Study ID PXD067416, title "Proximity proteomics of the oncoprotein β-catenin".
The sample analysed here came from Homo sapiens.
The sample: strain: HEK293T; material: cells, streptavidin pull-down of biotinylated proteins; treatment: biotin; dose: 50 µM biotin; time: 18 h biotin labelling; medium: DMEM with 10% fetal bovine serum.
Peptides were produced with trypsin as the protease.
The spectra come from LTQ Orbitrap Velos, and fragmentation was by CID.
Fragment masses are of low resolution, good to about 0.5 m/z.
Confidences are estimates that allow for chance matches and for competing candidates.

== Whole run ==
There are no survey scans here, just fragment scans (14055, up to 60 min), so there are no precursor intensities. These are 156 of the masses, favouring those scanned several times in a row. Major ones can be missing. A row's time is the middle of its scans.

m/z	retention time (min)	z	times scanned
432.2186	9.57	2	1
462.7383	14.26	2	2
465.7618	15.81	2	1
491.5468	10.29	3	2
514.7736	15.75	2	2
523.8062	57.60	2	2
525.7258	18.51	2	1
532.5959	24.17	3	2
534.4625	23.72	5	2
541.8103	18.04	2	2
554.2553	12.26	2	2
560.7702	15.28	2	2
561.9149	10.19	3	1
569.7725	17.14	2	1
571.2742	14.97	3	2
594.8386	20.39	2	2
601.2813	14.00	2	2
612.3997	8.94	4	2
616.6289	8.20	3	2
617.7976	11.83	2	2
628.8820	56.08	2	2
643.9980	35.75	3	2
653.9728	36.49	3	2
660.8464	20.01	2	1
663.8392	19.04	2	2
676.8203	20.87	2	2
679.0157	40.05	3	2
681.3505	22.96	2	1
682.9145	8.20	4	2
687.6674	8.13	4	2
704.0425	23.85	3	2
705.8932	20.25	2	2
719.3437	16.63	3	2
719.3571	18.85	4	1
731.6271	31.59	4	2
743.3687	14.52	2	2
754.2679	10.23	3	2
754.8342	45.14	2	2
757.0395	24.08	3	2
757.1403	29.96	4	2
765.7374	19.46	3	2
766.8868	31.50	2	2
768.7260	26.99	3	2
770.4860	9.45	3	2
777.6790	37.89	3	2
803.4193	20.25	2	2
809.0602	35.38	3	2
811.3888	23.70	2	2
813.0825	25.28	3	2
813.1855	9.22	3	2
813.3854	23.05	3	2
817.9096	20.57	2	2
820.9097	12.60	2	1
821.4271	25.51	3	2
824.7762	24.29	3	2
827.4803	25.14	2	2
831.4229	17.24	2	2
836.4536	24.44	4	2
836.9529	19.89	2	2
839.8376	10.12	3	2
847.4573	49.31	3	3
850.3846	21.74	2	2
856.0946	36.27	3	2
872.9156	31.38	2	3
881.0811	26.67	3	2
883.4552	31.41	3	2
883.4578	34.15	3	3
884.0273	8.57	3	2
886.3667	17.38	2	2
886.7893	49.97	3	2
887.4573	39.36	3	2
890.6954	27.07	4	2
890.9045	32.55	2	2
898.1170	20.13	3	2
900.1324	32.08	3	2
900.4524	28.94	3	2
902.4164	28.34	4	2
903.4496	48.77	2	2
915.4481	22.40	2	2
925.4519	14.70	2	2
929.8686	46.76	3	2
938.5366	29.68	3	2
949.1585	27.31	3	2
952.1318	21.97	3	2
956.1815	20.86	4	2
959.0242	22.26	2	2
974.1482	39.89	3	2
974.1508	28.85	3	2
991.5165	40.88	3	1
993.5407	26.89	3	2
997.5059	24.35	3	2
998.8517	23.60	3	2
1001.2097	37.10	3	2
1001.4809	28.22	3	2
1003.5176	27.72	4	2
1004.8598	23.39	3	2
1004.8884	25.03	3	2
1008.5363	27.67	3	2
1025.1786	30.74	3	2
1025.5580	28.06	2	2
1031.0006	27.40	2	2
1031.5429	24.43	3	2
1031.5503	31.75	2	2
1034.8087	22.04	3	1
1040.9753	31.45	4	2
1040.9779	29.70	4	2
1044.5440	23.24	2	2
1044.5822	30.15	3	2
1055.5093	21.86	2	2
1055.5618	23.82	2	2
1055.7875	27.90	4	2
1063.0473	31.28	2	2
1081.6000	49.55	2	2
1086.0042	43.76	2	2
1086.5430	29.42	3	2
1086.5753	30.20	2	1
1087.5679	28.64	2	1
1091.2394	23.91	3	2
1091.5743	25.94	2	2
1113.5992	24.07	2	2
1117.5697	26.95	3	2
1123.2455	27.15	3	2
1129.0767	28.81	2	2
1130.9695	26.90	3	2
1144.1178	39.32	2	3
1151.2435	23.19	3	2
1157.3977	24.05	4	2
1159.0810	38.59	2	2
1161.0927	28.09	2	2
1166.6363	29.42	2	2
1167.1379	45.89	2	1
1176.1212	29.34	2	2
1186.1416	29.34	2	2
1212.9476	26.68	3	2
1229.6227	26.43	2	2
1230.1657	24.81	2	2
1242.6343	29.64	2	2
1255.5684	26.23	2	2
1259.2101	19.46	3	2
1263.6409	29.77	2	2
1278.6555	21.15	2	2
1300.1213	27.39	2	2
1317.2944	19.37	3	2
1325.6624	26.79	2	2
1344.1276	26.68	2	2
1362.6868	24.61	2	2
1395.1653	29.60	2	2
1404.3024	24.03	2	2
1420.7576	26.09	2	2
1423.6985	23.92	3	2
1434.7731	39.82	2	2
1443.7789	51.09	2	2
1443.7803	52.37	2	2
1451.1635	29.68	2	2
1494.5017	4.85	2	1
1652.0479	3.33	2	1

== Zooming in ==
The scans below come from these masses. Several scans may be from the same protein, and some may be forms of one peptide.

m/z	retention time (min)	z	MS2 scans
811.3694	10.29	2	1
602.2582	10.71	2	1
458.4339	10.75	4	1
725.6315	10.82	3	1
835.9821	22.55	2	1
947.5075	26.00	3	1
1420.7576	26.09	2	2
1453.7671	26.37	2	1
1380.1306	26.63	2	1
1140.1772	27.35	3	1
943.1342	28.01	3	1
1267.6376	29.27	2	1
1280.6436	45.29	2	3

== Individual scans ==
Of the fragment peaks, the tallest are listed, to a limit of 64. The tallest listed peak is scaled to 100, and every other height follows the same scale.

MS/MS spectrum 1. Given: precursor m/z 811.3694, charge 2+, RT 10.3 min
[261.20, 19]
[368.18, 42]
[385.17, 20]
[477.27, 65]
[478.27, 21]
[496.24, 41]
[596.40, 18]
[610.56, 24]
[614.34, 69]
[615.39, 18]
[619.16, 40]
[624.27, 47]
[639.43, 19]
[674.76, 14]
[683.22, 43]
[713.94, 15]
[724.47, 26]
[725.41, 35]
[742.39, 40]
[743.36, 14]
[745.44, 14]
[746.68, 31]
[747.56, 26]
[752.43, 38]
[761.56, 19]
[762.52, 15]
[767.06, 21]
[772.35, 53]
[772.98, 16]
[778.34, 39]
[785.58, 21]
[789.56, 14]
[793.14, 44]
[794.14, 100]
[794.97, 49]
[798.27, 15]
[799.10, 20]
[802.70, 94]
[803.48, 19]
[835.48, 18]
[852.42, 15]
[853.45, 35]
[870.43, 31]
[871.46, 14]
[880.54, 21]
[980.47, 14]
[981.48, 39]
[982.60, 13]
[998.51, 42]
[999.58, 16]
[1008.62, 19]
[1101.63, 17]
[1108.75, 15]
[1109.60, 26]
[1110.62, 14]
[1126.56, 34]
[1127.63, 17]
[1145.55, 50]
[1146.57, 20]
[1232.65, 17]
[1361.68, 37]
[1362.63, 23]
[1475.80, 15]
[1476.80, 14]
Likeliest peptide: [-17.0265]-QQQQQQQQHSENK
Estimated confidence: 99%
Protein: ATP-dependent RNA helicase DHX29 (DHX29, Q7Z478)
Annotated peaks: {"261.20": "y2", "368.18": "b3", "477.27": "y4", "496.24": "b4", "596.40": "a5 or y5-H2O", "614.34": "y5", "615.39": "y5 isotope", "624.27": "b5", "724.47": "y6-H2O or a6", "742.39": "y6", "743.36": "y6 isotope", "752.43": "b6", "802.70": "precursor-H2O++", "852.42": "y7-H2O or a7", "870.43": "y7", "871.46": "y7 isotope", "880.54": "b7", "980.47": "y8-H2O or a8", "998.51": "y8", "999.58": "y8 isotope", "1008.62": "b8", "1109.60": "y9-NH3", "1110.62": "y9-NH3 isotope", "1126.56": "y9", "1127.63": "y9 isotope", "1145.55": "b9", "1146.57": "b9 isotope", "1232.65": "b10", "1361.68": "b11", "1362.63": "b11 isotope", "1475.80": "b12", "1476.80": "b12 isotope"}

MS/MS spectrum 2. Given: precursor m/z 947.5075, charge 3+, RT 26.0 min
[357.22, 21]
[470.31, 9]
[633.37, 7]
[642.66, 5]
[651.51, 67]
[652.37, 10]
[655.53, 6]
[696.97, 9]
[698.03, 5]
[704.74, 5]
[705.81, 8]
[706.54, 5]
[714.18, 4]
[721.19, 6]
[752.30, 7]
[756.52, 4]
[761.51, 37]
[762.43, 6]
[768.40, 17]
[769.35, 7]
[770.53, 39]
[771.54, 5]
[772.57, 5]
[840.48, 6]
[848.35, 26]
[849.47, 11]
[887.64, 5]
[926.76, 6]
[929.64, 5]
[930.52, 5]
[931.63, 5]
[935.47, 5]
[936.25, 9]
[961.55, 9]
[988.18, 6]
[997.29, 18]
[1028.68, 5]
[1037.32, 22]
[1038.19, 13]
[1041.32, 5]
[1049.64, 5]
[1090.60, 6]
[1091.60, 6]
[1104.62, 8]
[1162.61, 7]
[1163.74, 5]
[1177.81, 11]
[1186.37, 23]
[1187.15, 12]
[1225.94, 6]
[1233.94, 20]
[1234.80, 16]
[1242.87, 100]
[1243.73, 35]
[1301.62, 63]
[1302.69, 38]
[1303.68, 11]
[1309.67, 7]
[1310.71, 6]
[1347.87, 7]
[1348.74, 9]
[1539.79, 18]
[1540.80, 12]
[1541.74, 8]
Likeliest peptide: ISSLMHVPPSLFTEPNEISQYLPIK
Estimated confidence: 99%
Protein: TIP41-like protein (TIPRL, O75663)
Annotated peaks: {"357.22": "y3", "470.31": "y4", "633.37": "y5", "651.51": "y11++", "655.53": "b12++", "696.97": "b13-H2O++", "705.81": "b13++", "761.51": "y6", "762.43": "y6 isotope", "768.40": "b7", "769.35": "b7 isotope", "770.53": "b14++", "848.35": "y7", "849.47": "y7 isotope", "887.64": "y15-H2O++", "961.55": "y8", "997.29": "b18++", "1037.32": "y18++", "1049.64": "b10", "1090.60": "y9", "1104.62": "b20++", "1162.61": "b11", "1163.74": "b11 isotope", "1186.37": "b21++", "1233.94": "b22-H2O++ or b22-NH3++", "1242.87": "b22++", "1301.62": "y11", "1302.69": "y11 isotope", "1309.67": "b12", "1310.71": "b12 isotope", "1347.87": "b24++", "1539.79": "b14", "1540.80": "b14 isotope"}

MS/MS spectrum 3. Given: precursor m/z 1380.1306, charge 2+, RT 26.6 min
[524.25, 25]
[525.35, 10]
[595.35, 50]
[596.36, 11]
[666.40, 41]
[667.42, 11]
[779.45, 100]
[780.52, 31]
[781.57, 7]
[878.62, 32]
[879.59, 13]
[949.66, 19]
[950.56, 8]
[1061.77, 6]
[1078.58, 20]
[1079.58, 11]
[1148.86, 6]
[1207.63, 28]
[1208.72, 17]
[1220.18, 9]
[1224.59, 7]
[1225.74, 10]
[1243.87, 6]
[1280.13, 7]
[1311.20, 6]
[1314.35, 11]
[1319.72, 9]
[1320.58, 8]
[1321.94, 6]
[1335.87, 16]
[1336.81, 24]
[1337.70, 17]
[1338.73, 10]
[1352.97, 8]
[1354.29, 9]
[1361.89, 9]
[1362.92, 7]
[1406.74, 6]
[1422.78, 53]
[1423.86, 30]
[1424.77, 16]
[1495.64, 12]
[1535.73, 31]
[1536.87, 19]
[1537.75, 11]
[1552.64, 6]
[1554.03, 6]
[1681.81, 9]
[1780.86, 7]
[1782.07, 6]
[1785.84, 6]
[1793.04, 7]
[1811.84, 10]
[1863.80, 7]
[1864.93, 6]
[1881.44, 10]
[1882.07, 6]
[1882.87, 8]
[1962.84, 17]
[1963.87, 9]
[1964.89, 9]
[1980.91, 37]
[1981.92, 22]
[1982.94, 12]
Likeliest peptide: no confident match

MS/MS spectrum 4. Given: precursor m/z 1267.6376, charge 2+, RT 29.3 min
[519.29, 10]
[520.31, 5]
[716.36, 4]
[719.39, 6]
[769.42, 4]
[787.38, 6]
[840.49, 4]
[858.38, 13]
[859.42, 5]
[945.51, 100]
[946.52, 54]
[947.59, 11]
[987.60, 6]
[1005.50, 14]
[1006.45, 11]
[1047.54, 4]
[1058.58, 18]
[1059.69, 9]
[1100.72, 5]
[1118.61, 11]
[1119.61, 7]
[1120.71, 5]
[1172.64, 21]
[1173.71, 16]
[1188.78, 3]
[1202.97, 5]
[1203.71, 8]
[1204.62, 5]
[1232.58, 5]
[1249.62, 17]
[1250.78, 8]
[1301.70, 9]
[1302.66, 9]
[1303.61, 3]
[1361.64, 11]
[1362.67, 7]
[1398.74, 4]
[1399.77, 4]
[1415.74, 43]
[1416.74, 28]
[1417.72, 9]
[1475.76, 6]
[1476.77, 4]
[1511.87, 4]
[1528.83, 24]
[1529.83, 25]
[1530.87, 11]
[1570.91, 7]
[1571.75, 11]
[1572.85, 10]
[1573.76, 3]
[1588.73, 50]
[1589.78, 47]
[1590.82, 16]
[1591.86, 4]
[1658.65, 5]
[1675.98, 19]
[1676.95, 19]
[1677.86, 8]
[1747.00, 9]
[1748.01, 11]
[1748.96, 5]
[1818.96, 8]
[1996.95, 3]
Likeliest peptide: ELAAEMAAAFLNENLPESIFGAPK picked at isotope +1
Estimated confidence: 40%
Close rivals: ELAAEMAAAFLNEN[+0.9840]LPESIFGAPK - 40%; ELAAEMAAAFLN[+0.9840]ENLPESIFGAPK - 5%; none of these - 15%
Protein: Splicing factor 3B subunit 3 (SF3B3, Q15393)
Annotated peaks (best match): {"519.29": "y5", "716.36": "b7", "719.39": "y7", "769.42": "b8-H2O", "787.38": "b8", "840.49": "b9-H2O", "858.38": "b9", "859.42": "b9 isotope", "945.51": "y9", "946.52": "y9 isotope", "987.60": "b10-H2O", "1005.50": "b10", "1006.45": "b10 isotope", "1058.58": "y10", "1059.69": "y10 isotope", "1118.61": "b11", "1119.61": "b11 isotope", "1172.64": "y11", "1173.71": "y11 isotope", "1232.58": "b12", "1301.70": "y12", "1361.64": "b13", "1362.67": "b13 isotope", "1398.74": "y13-NH3", "1399.77": "y13-NH3 isotope", "1415.74": "y13", "1416.74": "y13 isotope", "1475.76": "b14", "1476.77": "b14 isotope", "1511.87": "y14-NH3", "1528.83": "y14", "1529.83": "y14 isotope", "1570.91": "b15-H2O", "1571.75": "b15-NH3", "1572.85": "b15-NH3 isotope", "1588.73": "b15", "1589.78": "b15 isotope", "1675.98": "y15", "1676.95": "y15 isotope", "1747.00": "y16", "1748.01": "y16 isotope", "1996.95": "b19-H2O"}

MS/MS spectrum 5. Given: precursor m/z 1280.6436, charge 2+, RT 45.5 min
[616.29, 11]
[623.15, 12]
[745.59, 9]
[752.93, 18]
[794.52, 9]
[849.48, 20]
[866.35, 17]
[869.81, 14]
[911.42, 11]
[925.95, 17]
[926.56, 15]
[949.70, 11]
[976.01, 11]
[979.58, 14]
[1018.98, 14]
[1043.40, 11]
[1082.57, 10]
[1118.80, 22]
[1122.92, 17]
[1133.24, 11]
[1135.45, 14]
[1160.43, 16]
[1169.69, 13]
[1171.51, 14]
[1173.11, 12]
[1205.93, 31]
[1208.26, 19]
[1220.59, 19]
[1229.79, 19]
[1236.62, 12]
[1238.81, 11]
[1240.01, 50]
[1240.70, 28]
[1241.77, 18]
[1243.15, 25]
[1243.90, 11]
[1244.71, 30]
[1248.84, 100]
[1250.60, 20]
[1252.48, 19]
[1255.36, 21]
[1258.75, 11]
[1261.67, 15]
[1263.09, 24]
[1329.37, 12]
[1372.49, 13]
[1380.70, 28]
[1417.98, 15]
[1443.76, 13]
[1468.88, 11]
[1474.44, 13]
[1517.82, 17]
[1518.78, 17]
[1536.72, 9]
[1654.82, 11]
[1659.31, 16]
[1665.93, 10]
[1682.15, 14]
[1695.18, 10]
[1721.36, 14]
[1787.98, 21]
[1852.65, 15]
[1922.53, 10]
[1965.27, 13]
Likeliest peptide: LIALLAN[+0.9840]GEFHSGEQLGETLGM[+15.9949]SR
Estimated confidence: 65%
Close rivals: none of these - 35%
Protein: Bifunctional ligase/repressor BirA (birA, P06709, Escherichia coli), a common contaminant, if the peptide is right
Annotated peaks: {"849.48": "y8-NH3", "866.35": "y8", "925.95": "y17++", "979.58": "y9", "1018.98": "y19++", "1043.40": "b10", "1236.62": "y11", "1250.60": "b12-NH3", "1380.70": "y13", "1517.82": "y14", "1518.78": "y14 isotope"}

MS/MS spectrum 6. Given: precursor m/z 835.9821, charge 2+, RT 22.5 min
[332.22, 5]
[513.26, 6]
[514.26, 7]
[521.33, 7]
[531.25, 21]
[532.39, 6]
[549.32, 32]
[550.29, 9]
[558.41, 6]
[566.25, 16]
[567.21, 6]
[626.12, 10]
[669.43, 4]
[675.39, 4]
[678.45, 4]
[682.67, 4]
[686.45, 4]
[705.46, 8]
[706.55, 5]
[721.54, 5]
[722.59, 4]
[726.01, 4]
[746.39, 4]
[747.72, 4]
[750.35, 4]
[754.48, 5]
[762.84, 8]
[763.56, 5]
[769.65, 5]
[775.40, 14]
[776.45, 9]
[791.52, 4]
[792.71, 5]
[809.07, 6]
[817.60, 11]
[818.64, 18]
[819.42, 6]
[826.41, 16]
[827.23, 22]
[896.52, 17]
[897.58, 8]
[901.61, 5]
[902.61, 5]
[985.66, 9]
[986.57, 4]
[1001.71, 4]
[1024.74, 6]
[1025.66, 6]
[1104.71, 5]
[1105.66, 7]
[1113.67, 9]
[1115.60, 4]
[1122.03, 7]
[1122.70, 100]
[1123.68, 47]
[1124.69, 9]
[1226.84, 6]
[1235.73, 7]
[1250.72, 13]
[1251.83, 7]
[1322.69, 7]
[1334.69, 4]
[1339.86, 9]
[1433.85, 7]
Likeliest peptide: KGYSLPEPIQLLNAK
Estimated confidence: 99%
Protein: Bifunctional ligase/repressor BirA (birA, P06709, Escherichia coli), a common contaminant
Annotated peaks: {"521.33": "a5", "531.25": "b5-H2O", "549.32": "b5", "550.29": "b5 isotope", "558.41": "y5", "669.43": "y6-NH3", "686.45": "y6", "775.40": "b7", "776.45": "b7 isotope", "827.23": "precursor-H2O++", "896.52": "y8", "897.58": "y8 isotope", "985.66": "b9", "986.57": "b9 isotope", "1025.66": "y9", "1104.71": "y10-H2O", "1105.66": "y10-NH3", "1113.67": "b10", "1122.70": "y10", "1123.68": "y10 isotope", "1226.84": "b11", "1235.73": "y11", "1339.86": "b12"}

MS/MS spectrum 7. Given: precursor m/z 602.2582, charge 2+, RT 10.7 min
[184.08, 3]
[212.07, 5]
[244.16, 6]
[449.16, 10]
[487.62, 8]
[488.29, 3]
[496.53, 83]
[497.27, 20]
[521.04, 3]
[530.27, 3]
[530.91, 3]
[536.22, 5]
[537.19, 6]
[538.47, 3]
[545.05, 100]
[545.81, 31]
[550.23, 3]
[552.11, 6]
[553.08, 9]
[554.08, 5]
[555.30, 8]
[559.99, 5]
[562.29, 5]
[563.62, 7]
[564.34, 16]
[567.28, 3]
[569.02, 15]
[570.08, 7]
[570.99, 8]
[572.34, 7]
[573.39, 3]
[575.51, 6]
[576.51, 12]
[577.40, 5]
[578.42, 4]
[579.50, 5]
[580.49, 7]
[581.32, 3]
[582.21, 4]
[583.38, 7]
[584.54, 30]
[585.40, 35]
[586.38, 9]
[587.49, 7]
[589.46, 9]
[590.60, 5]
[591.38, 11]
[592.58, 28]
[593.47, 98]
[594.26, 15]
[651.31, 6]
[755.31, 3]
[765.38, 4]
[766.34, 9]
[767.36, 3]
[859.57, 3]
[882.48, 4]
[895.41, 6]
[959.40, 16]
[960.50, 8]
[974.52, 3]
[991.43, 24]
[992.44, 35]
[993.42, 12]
Likeliest peptide: NPPEN[+0.9840]SDSGTGK
Estimated confidence: 98%
Protein: Eukaryotic translation initiation factor 5 (EIF5, P55010)
Annotated peaks: {"184.08": "a2", "212.07": "b2", "449.16": "y5", "496.53": "y10++", "536.22": "b5-NH3", "545.05": "y11++", "553.08": "b5", "564.34": "y6", "593.47": "precursor-H2O++", "651.31": "y7", "755.31": "b7", "766.34": "y8", "767.36": "y8 isotope", "895.41": "y9", "974.52": "y10-H2O", "992.44": "y10", "993.42": "y10 isotope"}

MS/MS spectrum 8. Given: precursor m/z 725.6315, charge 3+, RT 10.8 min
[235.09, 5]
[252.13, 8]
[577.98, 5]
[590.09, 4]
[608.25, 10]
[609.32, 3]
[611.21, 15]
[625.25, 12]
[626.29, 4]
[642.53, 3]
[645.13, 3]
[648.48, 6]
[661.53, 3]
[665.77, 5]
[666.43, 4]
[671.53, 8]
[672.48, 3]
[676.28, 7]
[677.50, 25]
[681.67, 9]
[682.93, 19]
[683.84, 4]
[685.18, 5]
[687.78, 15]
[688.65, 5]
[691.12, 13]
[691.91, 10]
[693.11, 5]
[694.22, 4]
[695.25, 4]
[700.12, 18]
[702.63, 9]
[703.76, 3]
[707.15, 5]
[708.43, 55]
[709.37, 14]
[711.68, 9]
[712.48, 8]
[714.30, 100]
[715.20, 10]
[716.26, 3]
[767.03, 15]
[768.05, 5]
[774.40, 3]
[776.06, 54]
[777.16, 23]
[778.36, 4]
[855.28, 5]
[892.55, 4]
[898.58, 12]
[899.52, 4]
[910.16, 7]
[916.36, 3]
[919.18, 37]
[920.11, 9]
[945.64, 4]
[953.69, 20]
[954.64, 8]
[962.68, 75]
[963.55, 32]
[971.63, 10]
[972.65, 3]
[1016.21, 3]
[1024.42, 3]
Likeliest peptide: NHSGNDERDEEDEERESK
Estimated confidence: 99%
Protein: PHD finger protein 6 (PHF6, Q8IWS0)
Annotated peaks: {"235.09": "b2-NH3", "252.13": "b2", "608.25": "b6-NH3", "609.32": "b6-NH3 isotope", "625.25": "b6", "626.29": "b6 isotope", "648.48": "y5", "687.78": "y17+++", "700.12": "b12++", "711.68": "y11++", "767.03": "y12-H2O++", "776.06": "y12++", "919.18": "y15++", "962.68": "y16++", "971.63": "b16++"}

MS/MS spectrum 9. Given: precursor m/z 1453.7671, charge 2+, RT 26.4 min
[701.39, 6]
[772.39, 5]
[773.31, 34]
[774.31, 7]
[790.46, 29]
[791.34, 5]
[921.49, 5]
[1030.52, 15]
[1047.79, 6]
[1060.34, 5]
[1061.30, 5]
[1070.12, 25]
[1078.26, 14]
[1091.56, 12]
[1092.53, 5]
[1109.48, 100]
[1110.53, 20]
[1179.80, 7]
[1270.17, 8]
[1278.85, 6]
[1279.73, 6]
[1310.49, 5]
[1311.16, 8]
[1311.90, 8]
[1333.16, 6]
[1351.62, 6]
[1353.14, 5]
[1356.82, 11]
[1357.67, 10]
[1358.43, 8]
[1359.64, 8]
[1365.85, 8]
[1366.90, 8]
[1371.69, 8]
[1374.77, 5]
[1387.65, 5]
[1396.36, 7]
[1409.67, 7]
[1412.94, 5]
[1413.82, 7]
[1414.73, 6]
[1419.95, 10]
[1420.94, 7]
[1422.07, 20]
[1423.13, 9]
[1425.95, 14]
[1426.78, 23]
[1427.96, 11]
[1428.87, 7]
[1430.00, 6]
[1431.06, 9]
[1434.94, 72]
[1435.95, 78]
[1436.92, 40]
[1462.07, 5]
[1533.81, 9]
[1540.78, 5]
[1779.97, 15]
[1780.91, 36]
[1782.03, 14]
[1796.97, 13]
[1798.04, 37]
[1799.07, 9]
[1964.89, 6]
Likeliest peptide: QILGQLDGGSVAVLPVIDSTNQYLLDR, carrying a sodium ion in place of a proton (+21.982 Da) at an undetermined site
Estimated confidence: 40%
Close rivals: none of these - 60%
Protein: Bifunctional ligase/repressor BirA (birA, P06709, Escherichia coli), a common contaminant, if the peptide is right
Annotated peaks: {"772.39": "b7-H2O", "773.31": "b7-NH3", "774.31": "b7-NH3 isotope", "790.46": "b7", "791.34": "b7 isotope", "921.49": "y7", "1030.52": "y19++", "1091.56": "y9-H2O", "1109.48": "y9", "1110.53": "y9 isotope", "1333.16": "y25++", "1356.82": "b14-NH3", "1357.67": "b14-NH3 isotope", "1533.81": "y13", "1779.97": "b18-H2O", "1780.91": "b18-NH3", "1782.03": "b18-NH3 isotope", "1798.04": "b18", "1799.07": "b18 isotope"}

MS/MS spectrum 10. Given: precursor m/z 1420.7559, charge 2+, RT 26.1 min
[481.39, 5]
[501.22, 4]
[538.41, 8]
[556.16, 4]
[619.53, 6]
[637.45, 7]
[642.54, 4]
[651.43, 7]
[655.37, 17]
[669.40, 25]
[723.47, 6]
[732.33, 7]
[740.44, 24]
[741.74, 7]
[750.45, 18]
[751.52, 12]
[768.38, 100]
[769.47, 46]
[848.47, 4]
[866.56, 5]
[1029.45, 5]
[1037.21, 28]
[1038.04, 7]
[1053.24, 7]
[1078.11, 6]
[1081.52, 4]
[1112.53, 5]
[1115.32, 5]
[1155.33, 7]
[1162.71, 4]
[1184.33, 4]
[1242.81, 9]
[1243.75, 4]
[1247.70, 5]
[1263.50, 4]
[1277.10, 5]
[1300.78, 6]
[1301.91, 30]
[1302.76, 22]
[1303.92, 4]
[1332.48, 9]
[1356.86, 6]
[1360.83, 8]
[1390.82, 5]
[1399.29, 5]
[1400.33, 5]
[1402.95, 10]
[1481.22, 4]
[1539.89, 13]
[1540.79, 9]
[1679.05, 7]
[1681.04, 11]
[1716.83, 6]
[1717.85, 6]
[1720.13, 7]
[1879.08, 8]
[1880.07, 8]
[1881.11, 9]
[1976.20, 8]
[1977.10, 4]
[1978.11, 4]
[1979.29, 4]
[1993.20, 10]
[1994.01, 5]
The same neutral mass as scan 2, in a different charge state and at about the same time. The peaks in common include that scan's b7, b11, b12++, b14, b22++, y11 and y18++.
Likeliest peptide: ISSLMHVPPSLFTEPNEISQYLPIK
Estimated confidence: 99%
Protein: TIP41-like protein (TIPRL, O75663)
Annotated peaks: {"651.43": "b6-H2O", "655.37": "b12++", "669.40": "b6", "740.44": "a7", "750.45": "b7-H2O", "768.38": "b7", "769.47": "b7 isotope", "1037.21": "y18++", "1155.33": "y20++", "1162.71": "b11", "1242.81": "b22++", "1301.91": "y11", "1302.76": "y11 isotope", "1539.89": "b14", "1540.79": "b14 isotope", "1679.05": "y14", "1879.08": "y16", "1880.07": "b17", "1881.11": "b17 isotope", "1976.20": "y17", "1977.10": "y17 isotope", "1993.20": "b18", "1994.01": "b18 isotope"}

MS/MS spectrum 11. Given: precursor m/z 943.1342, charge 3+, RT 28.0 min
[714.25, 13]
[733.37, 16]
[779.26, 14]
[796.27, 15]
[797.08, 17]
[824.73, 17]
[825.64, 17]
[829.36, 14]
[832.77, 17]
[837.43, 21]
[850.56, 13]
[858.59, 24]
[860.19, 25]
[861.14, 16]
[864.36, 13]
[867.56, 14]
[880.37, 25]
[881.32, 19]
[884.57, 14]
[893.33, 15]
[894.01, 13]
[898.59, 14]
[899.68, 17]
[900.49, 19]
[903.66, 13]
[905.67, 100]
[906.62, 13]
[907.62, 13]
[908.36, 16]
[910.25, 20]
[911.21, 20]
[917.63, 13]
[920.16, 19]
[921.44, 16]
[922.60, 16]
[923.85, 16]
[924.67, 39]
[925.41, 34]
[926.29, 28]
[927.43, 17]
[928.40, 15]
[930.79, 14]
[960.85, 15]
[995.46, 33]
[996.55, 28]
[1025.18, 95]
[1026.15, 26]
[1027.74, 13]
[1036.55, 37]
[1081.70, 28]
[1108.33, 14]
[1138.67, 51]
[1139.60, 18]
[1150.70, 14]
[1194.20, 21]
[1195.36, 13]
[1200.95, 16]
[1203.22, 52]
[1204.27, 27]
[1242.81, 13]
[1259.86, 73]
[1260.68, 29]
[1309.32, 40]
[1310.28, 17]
Likeliest peptide: IPVIENLGATLDQFDAIDFSDNEIR, carrying a sodium ion in place of a proton (+21.982 Da) at an undetermined site
Estimated confidence: 90%
Protein: U2 small nuclear ribonucleoprotein A' (SNRPA1, P09661)
Annotated peaks: {"733.37": "y6", "796.27": "y13++", "880.37": "y7", "907.62": "b9", "960.85": "y16++", "995.46": "y8", "1025.18": "y18++", "1081.70": "y19++", "1108.33": "y9", "1138.67": "y20++", "1203.22": "y21++", "1259.86": "y22++", "1309.32": "y23++"}

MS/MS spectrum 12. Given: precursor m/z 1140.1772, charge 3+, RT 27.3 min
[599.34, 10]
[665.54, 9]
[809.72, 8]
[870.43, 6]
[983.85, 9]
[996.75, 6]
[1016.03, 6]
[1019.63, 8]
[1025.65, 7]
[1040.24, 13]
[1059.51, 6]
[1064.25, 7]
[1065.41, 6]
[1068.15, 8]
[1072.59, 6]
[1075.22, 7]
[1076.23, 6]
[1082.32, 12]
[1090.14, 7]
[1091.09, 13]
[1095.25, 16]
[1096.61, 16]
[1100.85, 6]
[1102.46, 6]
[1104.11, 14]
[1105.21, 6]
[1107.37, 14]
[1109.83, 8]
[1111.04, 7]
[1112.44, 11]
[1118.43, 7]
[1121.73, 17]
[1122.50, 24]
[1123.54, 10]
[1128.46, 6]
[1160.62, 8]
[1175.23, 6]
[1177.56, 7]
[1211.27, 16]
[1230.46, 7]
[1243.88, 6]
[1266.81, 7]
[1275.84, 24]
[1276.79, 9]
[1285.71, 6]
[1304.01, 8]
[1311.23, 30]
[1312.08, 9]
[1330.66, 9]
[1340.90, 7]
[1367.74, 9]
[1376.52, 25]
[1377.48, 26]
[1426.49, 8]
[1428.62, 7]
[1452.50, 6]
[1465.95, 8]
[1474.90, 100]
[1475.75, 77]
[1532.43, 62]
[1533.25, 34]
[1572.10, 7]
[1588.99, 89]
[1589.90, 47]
Likeliest peptide: LQIDPVMAETLQMSQDYYDMESMVHADTR picked at isotope +1
Estimated confidence: 45%
Close rivals: LQ[+0.9840]IDPVMAETLQMSQDYYDMESMVHADTR - 25%; none of these - 30%
Protein: Zinc finger CCCH domain-containing protein 14 (ZC3H14, Q6PJT7), if the peptide is right
Annotated peaks (best match): {"599.34": "y5", "983.85": "y25+++", "1040.24": "y17++", "1064.25": "b18++", "1104.11": "y18++", "1112.44": "b19-H2O++", "1121.73": "b19++", "1160.62": "y19++", "1211.27": "y20++", "1275.84": "y21++", "1311.23": "y22++", "1367.74": "y23-H2O++", "1376.52": "y23++", "1474.90": "y25++", "1532.43": "y26++", "1588.99": "y27++"}

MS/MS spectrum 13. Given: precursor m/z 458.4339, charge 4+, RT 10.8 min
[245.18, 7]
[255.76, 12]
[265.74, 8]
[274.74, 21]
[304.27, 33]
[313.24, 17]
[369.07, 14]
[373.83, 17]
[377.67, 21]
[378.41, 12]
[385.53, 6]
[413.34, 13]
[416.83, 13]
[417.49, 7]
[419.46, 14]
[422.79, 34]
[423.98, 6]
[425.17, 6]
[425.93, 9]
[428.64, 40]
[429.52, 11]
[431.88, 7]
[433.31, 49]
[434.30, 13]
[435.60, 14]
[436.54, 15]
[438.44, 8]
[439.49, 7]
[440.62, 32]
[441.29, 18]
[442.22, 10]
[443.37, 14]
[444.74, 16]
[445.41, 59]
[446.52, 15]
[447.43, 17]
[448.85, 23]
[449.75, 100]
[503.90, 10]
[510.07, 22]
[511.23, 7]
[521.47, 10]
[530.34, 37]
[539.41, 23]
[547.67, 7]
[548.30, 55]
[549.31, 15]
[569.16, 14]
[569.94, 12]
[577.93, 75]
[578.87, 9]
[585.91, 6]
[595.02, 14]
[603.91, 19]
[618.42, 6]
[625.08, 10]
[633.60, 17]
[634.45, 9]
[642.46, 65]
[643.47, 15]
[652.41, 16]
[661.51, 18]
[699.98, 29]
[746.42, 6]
Relative to scan 8, the neutral mass is about 344.17 Da lighter. Recurring here: that scan's b12++. Shifted by that mass, divided by the ion's charge: that scan's y5 to 304.27 (y2 here), y11++ to 539.41 (y8++ here), y12++ to 603.91 (y9++ here).
Likeliest peptide: NHSGNDERDEEDEER
Estimated confidence: 99%
Protein: PHD finger protein 6 (PHF6, Q8IWS0)
Annotated peaks: {"255.76": "b5++", "304.27": "y2", "313.24": "b6++", "377.67": "b7++", "428.64": "b11+++", "433.31": "y3", "434.30": "y3 isotope", "539.41": "y8++", "548.30": "y4", "549.31": "y4 isotope", "577.93": "b10++", "603.91": "y9++", "642.46": "b11++", "661.51": "y10++", "699.98": "b12++"}

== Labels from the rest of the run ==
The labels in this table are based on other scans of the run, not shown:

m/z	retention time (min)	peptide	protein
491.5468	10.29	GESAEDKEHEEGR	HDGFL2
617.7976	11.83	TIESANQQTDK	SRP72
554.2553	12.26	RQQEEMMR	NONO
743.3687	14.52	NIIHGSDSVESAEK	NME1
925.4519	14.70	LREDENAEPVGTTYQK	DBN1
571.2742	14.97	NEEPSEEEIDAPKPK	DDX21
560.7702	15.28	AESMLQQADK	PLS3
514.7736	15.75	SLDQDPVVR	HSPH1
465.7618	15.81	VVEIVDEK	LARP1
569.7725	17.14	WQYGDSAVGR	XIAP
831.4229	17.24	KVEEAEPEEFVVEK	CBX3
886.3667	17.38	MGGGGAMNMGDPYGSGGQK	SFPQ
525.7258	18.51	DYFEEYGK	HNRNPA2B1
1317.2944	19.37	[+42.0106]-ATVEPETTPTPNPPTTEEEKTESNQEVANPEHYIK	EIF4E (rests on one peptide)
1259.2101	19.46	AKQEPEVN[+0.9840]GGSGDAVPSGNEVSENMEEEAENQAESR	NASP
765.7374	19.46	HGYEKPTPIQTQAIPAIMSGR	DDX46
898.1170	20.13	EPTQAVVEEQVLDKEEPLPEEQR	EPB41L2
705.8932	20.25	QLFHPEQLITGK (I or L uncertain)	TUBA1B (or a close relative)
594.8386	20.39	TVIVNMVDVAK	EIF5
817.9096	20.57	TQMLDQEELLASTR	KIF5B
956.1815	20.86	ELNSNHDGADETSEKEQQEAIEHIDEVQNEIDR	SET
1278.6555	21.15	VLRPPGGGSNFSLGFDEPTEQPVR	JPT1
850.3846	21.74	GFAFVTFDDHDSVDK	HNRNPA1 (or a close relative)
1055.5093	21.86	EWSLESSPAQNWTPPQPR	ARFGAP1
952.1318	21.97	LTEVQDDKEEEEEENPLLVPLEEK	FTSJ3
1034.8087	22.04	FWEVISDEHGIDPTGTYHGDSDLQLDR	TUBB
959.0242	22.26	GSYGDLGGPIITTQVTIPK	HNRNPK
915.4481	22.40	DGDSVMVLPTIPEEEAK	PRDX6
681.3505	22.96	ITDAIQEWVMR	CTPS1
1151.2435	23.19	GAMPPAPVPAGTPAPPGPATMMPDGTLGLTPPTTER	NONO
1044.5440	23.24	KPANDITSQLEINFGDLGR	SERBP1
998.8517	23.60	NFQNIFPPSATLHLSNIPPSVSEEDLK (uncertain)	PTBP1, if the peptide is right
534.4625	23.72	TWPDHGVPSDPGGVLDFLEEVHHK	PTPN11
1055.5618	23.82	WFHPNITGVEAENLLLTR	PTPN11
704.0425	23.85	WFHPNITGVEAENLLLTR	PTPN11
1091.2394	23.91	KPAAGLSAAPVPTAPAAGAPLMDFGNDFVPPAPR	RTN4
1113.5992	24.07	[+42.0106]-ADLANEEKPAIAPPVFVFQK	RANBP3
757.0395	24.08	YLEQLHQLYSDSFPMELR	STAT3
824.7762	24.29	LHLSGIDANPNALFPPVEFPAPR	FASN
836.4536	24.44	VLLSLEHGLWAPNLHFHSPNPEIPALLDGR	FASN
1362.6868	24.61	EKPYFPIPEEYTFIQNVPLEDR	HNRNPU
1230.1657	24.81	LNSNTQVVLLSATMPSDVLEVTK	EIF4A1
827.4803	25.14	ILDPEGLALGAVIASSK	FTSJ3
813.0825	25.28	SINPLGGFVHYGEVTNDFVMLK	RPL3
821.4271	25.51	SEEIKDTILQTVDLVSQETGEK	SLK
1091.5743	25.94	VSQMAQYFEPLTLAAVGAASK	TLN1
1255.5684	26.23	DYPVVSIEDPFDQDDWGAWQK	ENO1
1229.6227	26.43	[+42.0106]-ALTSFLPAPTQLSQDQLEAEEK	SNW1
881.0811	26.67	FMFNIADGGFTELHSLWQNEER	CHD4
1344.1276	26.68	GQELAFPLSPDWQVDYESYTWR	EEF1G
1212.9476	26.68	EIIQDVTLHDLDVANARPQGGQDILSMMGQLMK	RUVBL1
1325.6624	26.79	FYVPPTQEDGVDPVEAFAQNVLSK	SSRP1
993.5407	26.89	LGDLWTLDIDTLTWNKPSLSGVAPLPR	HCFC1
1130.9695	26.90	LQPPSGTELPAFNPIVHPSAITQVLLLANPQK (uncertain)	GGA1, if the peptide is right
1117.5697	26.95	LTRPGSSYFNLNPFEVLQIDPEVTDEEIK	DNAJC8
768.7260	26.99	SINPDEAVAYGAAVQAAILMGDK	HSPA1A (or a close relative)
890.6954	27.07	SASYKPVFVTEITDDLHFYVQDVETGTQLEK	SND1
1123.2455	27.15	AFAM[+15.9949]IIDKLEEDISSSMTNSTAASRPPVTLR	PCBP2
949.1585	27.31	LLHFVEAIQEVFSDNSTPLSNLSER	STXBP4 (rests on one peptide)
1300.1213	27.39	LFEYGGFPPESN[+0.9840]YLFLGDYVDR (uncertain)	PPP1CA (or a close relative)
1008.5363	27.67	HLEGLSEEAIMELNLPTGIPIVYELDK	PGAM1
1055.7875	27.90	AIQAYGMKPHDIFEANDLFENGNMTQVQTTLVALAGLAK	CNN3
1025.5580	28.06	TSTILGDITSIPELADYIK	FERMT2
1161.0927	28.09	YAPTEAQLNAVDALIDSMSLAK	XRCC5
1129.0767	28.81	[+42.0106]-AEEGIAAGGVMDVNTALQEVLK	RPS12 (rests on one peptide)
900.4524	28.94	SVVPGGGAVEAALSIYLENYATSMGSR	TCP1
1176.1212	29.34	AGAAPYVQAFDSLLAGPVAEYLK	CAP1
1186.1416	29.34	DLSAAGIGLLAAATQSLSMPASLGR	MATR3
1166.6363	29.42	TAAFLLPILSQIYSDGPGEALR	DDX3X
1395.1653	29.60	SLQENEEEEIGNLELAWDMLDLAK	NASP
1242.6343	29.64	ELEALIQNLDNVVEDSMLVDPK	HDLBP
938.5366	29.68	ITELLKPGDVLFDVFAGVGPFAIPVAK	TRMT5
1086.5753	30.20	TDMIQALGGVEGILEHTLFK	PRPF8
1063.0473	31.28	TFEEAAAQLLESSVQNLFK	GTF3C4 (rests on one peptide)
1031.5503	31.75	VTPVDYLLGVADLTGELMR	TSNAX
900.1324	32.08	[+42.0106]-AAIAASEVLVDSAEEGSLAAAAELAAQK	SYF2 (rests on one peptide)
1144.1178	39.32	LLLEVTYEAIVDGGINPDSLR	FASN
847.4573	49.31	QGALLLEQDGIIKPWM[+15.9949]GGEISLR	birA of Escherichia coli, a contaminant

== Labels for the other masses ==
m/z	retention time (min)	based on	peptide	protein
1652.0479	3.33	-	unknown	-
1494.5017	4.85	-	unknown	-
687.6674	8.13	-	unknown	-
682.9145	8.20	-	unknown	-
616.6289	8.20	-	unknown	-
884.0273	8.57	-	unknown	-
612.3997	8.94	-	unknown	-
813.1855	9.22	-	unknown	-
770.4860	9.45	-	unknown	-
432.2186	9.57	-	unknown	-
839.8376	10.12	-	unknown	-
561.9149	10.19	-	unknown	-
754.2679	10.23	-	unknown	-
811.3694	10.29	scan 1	[-17.0265]-QQQQQQQQHSENK	DHX29
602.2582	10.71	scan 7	NPPEN[+0.9840]SDSGTGK	EIF5
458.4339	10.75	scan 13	NHSGNDERDEEDEER	PHF6
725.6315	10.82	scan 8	NHSGNDERDEEDEERESK	PHF6
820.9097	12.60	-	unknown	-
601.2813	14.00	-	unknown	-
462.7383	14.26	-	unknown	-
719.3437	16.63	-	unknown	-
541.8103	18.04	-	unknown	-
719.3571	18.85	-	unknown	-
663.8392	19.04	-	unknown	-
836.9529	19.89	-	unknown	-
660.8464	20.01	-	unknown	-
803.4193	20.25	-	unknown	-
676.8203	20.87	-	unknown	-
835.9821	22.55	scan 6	KGYSLPEPIQLLNAK	birA of Escherichia coli, a contaminant
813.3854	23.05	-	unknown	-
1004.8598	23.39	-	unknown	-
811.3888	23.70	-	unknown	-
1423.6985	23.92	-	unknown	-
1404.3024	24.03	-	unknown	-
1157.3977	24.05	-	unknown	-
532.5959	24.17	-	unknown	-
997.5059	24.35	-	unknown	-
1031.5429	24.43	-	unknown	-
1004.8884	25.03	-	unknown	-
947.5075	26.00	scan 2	ISSLMHVPPSLFTEPNEISQYLPIK	TIPRL
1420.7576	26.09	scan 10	ISSLMHVPPSLFTEPNEISQYLPIK	TIPRL
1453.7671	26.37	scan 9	QILGQLDGGSVAVLPVIDSTNQYLLDR and a sodium ion in place of a proton (+21.982 Da), position not fixed by the fragments (only a guess)	birA of Escherichia coli, a contaminant, if the peptide is right
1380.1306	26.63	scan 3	unknown	-
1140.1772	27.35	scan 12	LQIDPVMAETLQMSQDYYDMESMVHADTR picked at isotope +1 (only a guess)	ZC3H14, if the peptide is right
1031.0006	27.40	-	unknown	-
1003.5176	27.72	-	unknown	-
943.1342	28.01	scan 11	IPVIENLGATLDQFDAIDFSDNEIR and a sodium ion in place of a proton (+21.982 Da), position not fixed by the fragments	SNRPA1
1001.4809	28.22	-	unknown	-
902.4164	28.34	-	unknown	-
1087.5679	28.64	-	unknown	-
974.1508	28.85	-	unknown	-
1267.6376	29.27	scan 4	ELAAEMAAAFLNENLPESIFGAPK picked at isotope +1 (modification uncertain)	SF3B3
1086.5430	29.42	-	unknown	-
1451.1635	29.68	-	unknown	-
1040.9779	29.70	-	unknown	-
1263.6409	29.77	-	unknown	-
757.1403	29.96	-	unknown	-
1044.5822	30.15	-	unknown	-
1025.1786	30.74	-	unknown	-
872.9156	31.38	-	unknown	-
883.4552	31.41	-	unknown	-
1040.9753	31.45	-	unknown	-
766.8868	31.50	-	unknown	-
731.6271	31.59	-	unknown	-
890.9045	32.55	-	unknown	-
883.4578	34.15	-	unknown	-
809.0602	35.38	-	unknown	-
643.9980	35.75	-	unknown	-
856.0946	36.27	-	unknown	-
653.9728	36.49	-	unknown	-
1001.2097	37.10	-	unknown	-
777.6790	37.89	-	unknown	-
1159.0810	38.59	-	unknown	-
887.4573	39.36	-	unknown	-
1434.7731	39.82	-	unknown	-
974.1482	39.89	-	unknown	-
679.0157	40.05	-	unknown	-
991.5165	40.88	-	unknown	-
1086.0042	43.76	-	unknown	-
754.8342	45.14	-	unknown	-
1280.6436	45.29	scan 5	LIALLAN[+0.9840]GEFHSGEQLGETLGM[+15.9949]SR (uncertain)	birA of Escherichia coli, a contaminant, if the peptide is right
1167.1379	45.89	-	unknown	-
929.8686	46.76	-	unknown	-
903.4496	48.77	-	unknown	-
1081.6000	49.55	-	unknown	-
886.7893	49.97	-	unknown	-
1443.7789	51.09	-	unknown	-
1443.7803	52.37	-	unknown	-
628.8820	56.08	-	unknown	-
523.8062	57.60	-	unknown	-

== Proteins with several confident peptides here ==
- Scans 8 and 13: 2 peptides of PHD finger protein 6 (PHF6, Q8IWS0). These scans cover residues 328-345 of its 365 residues.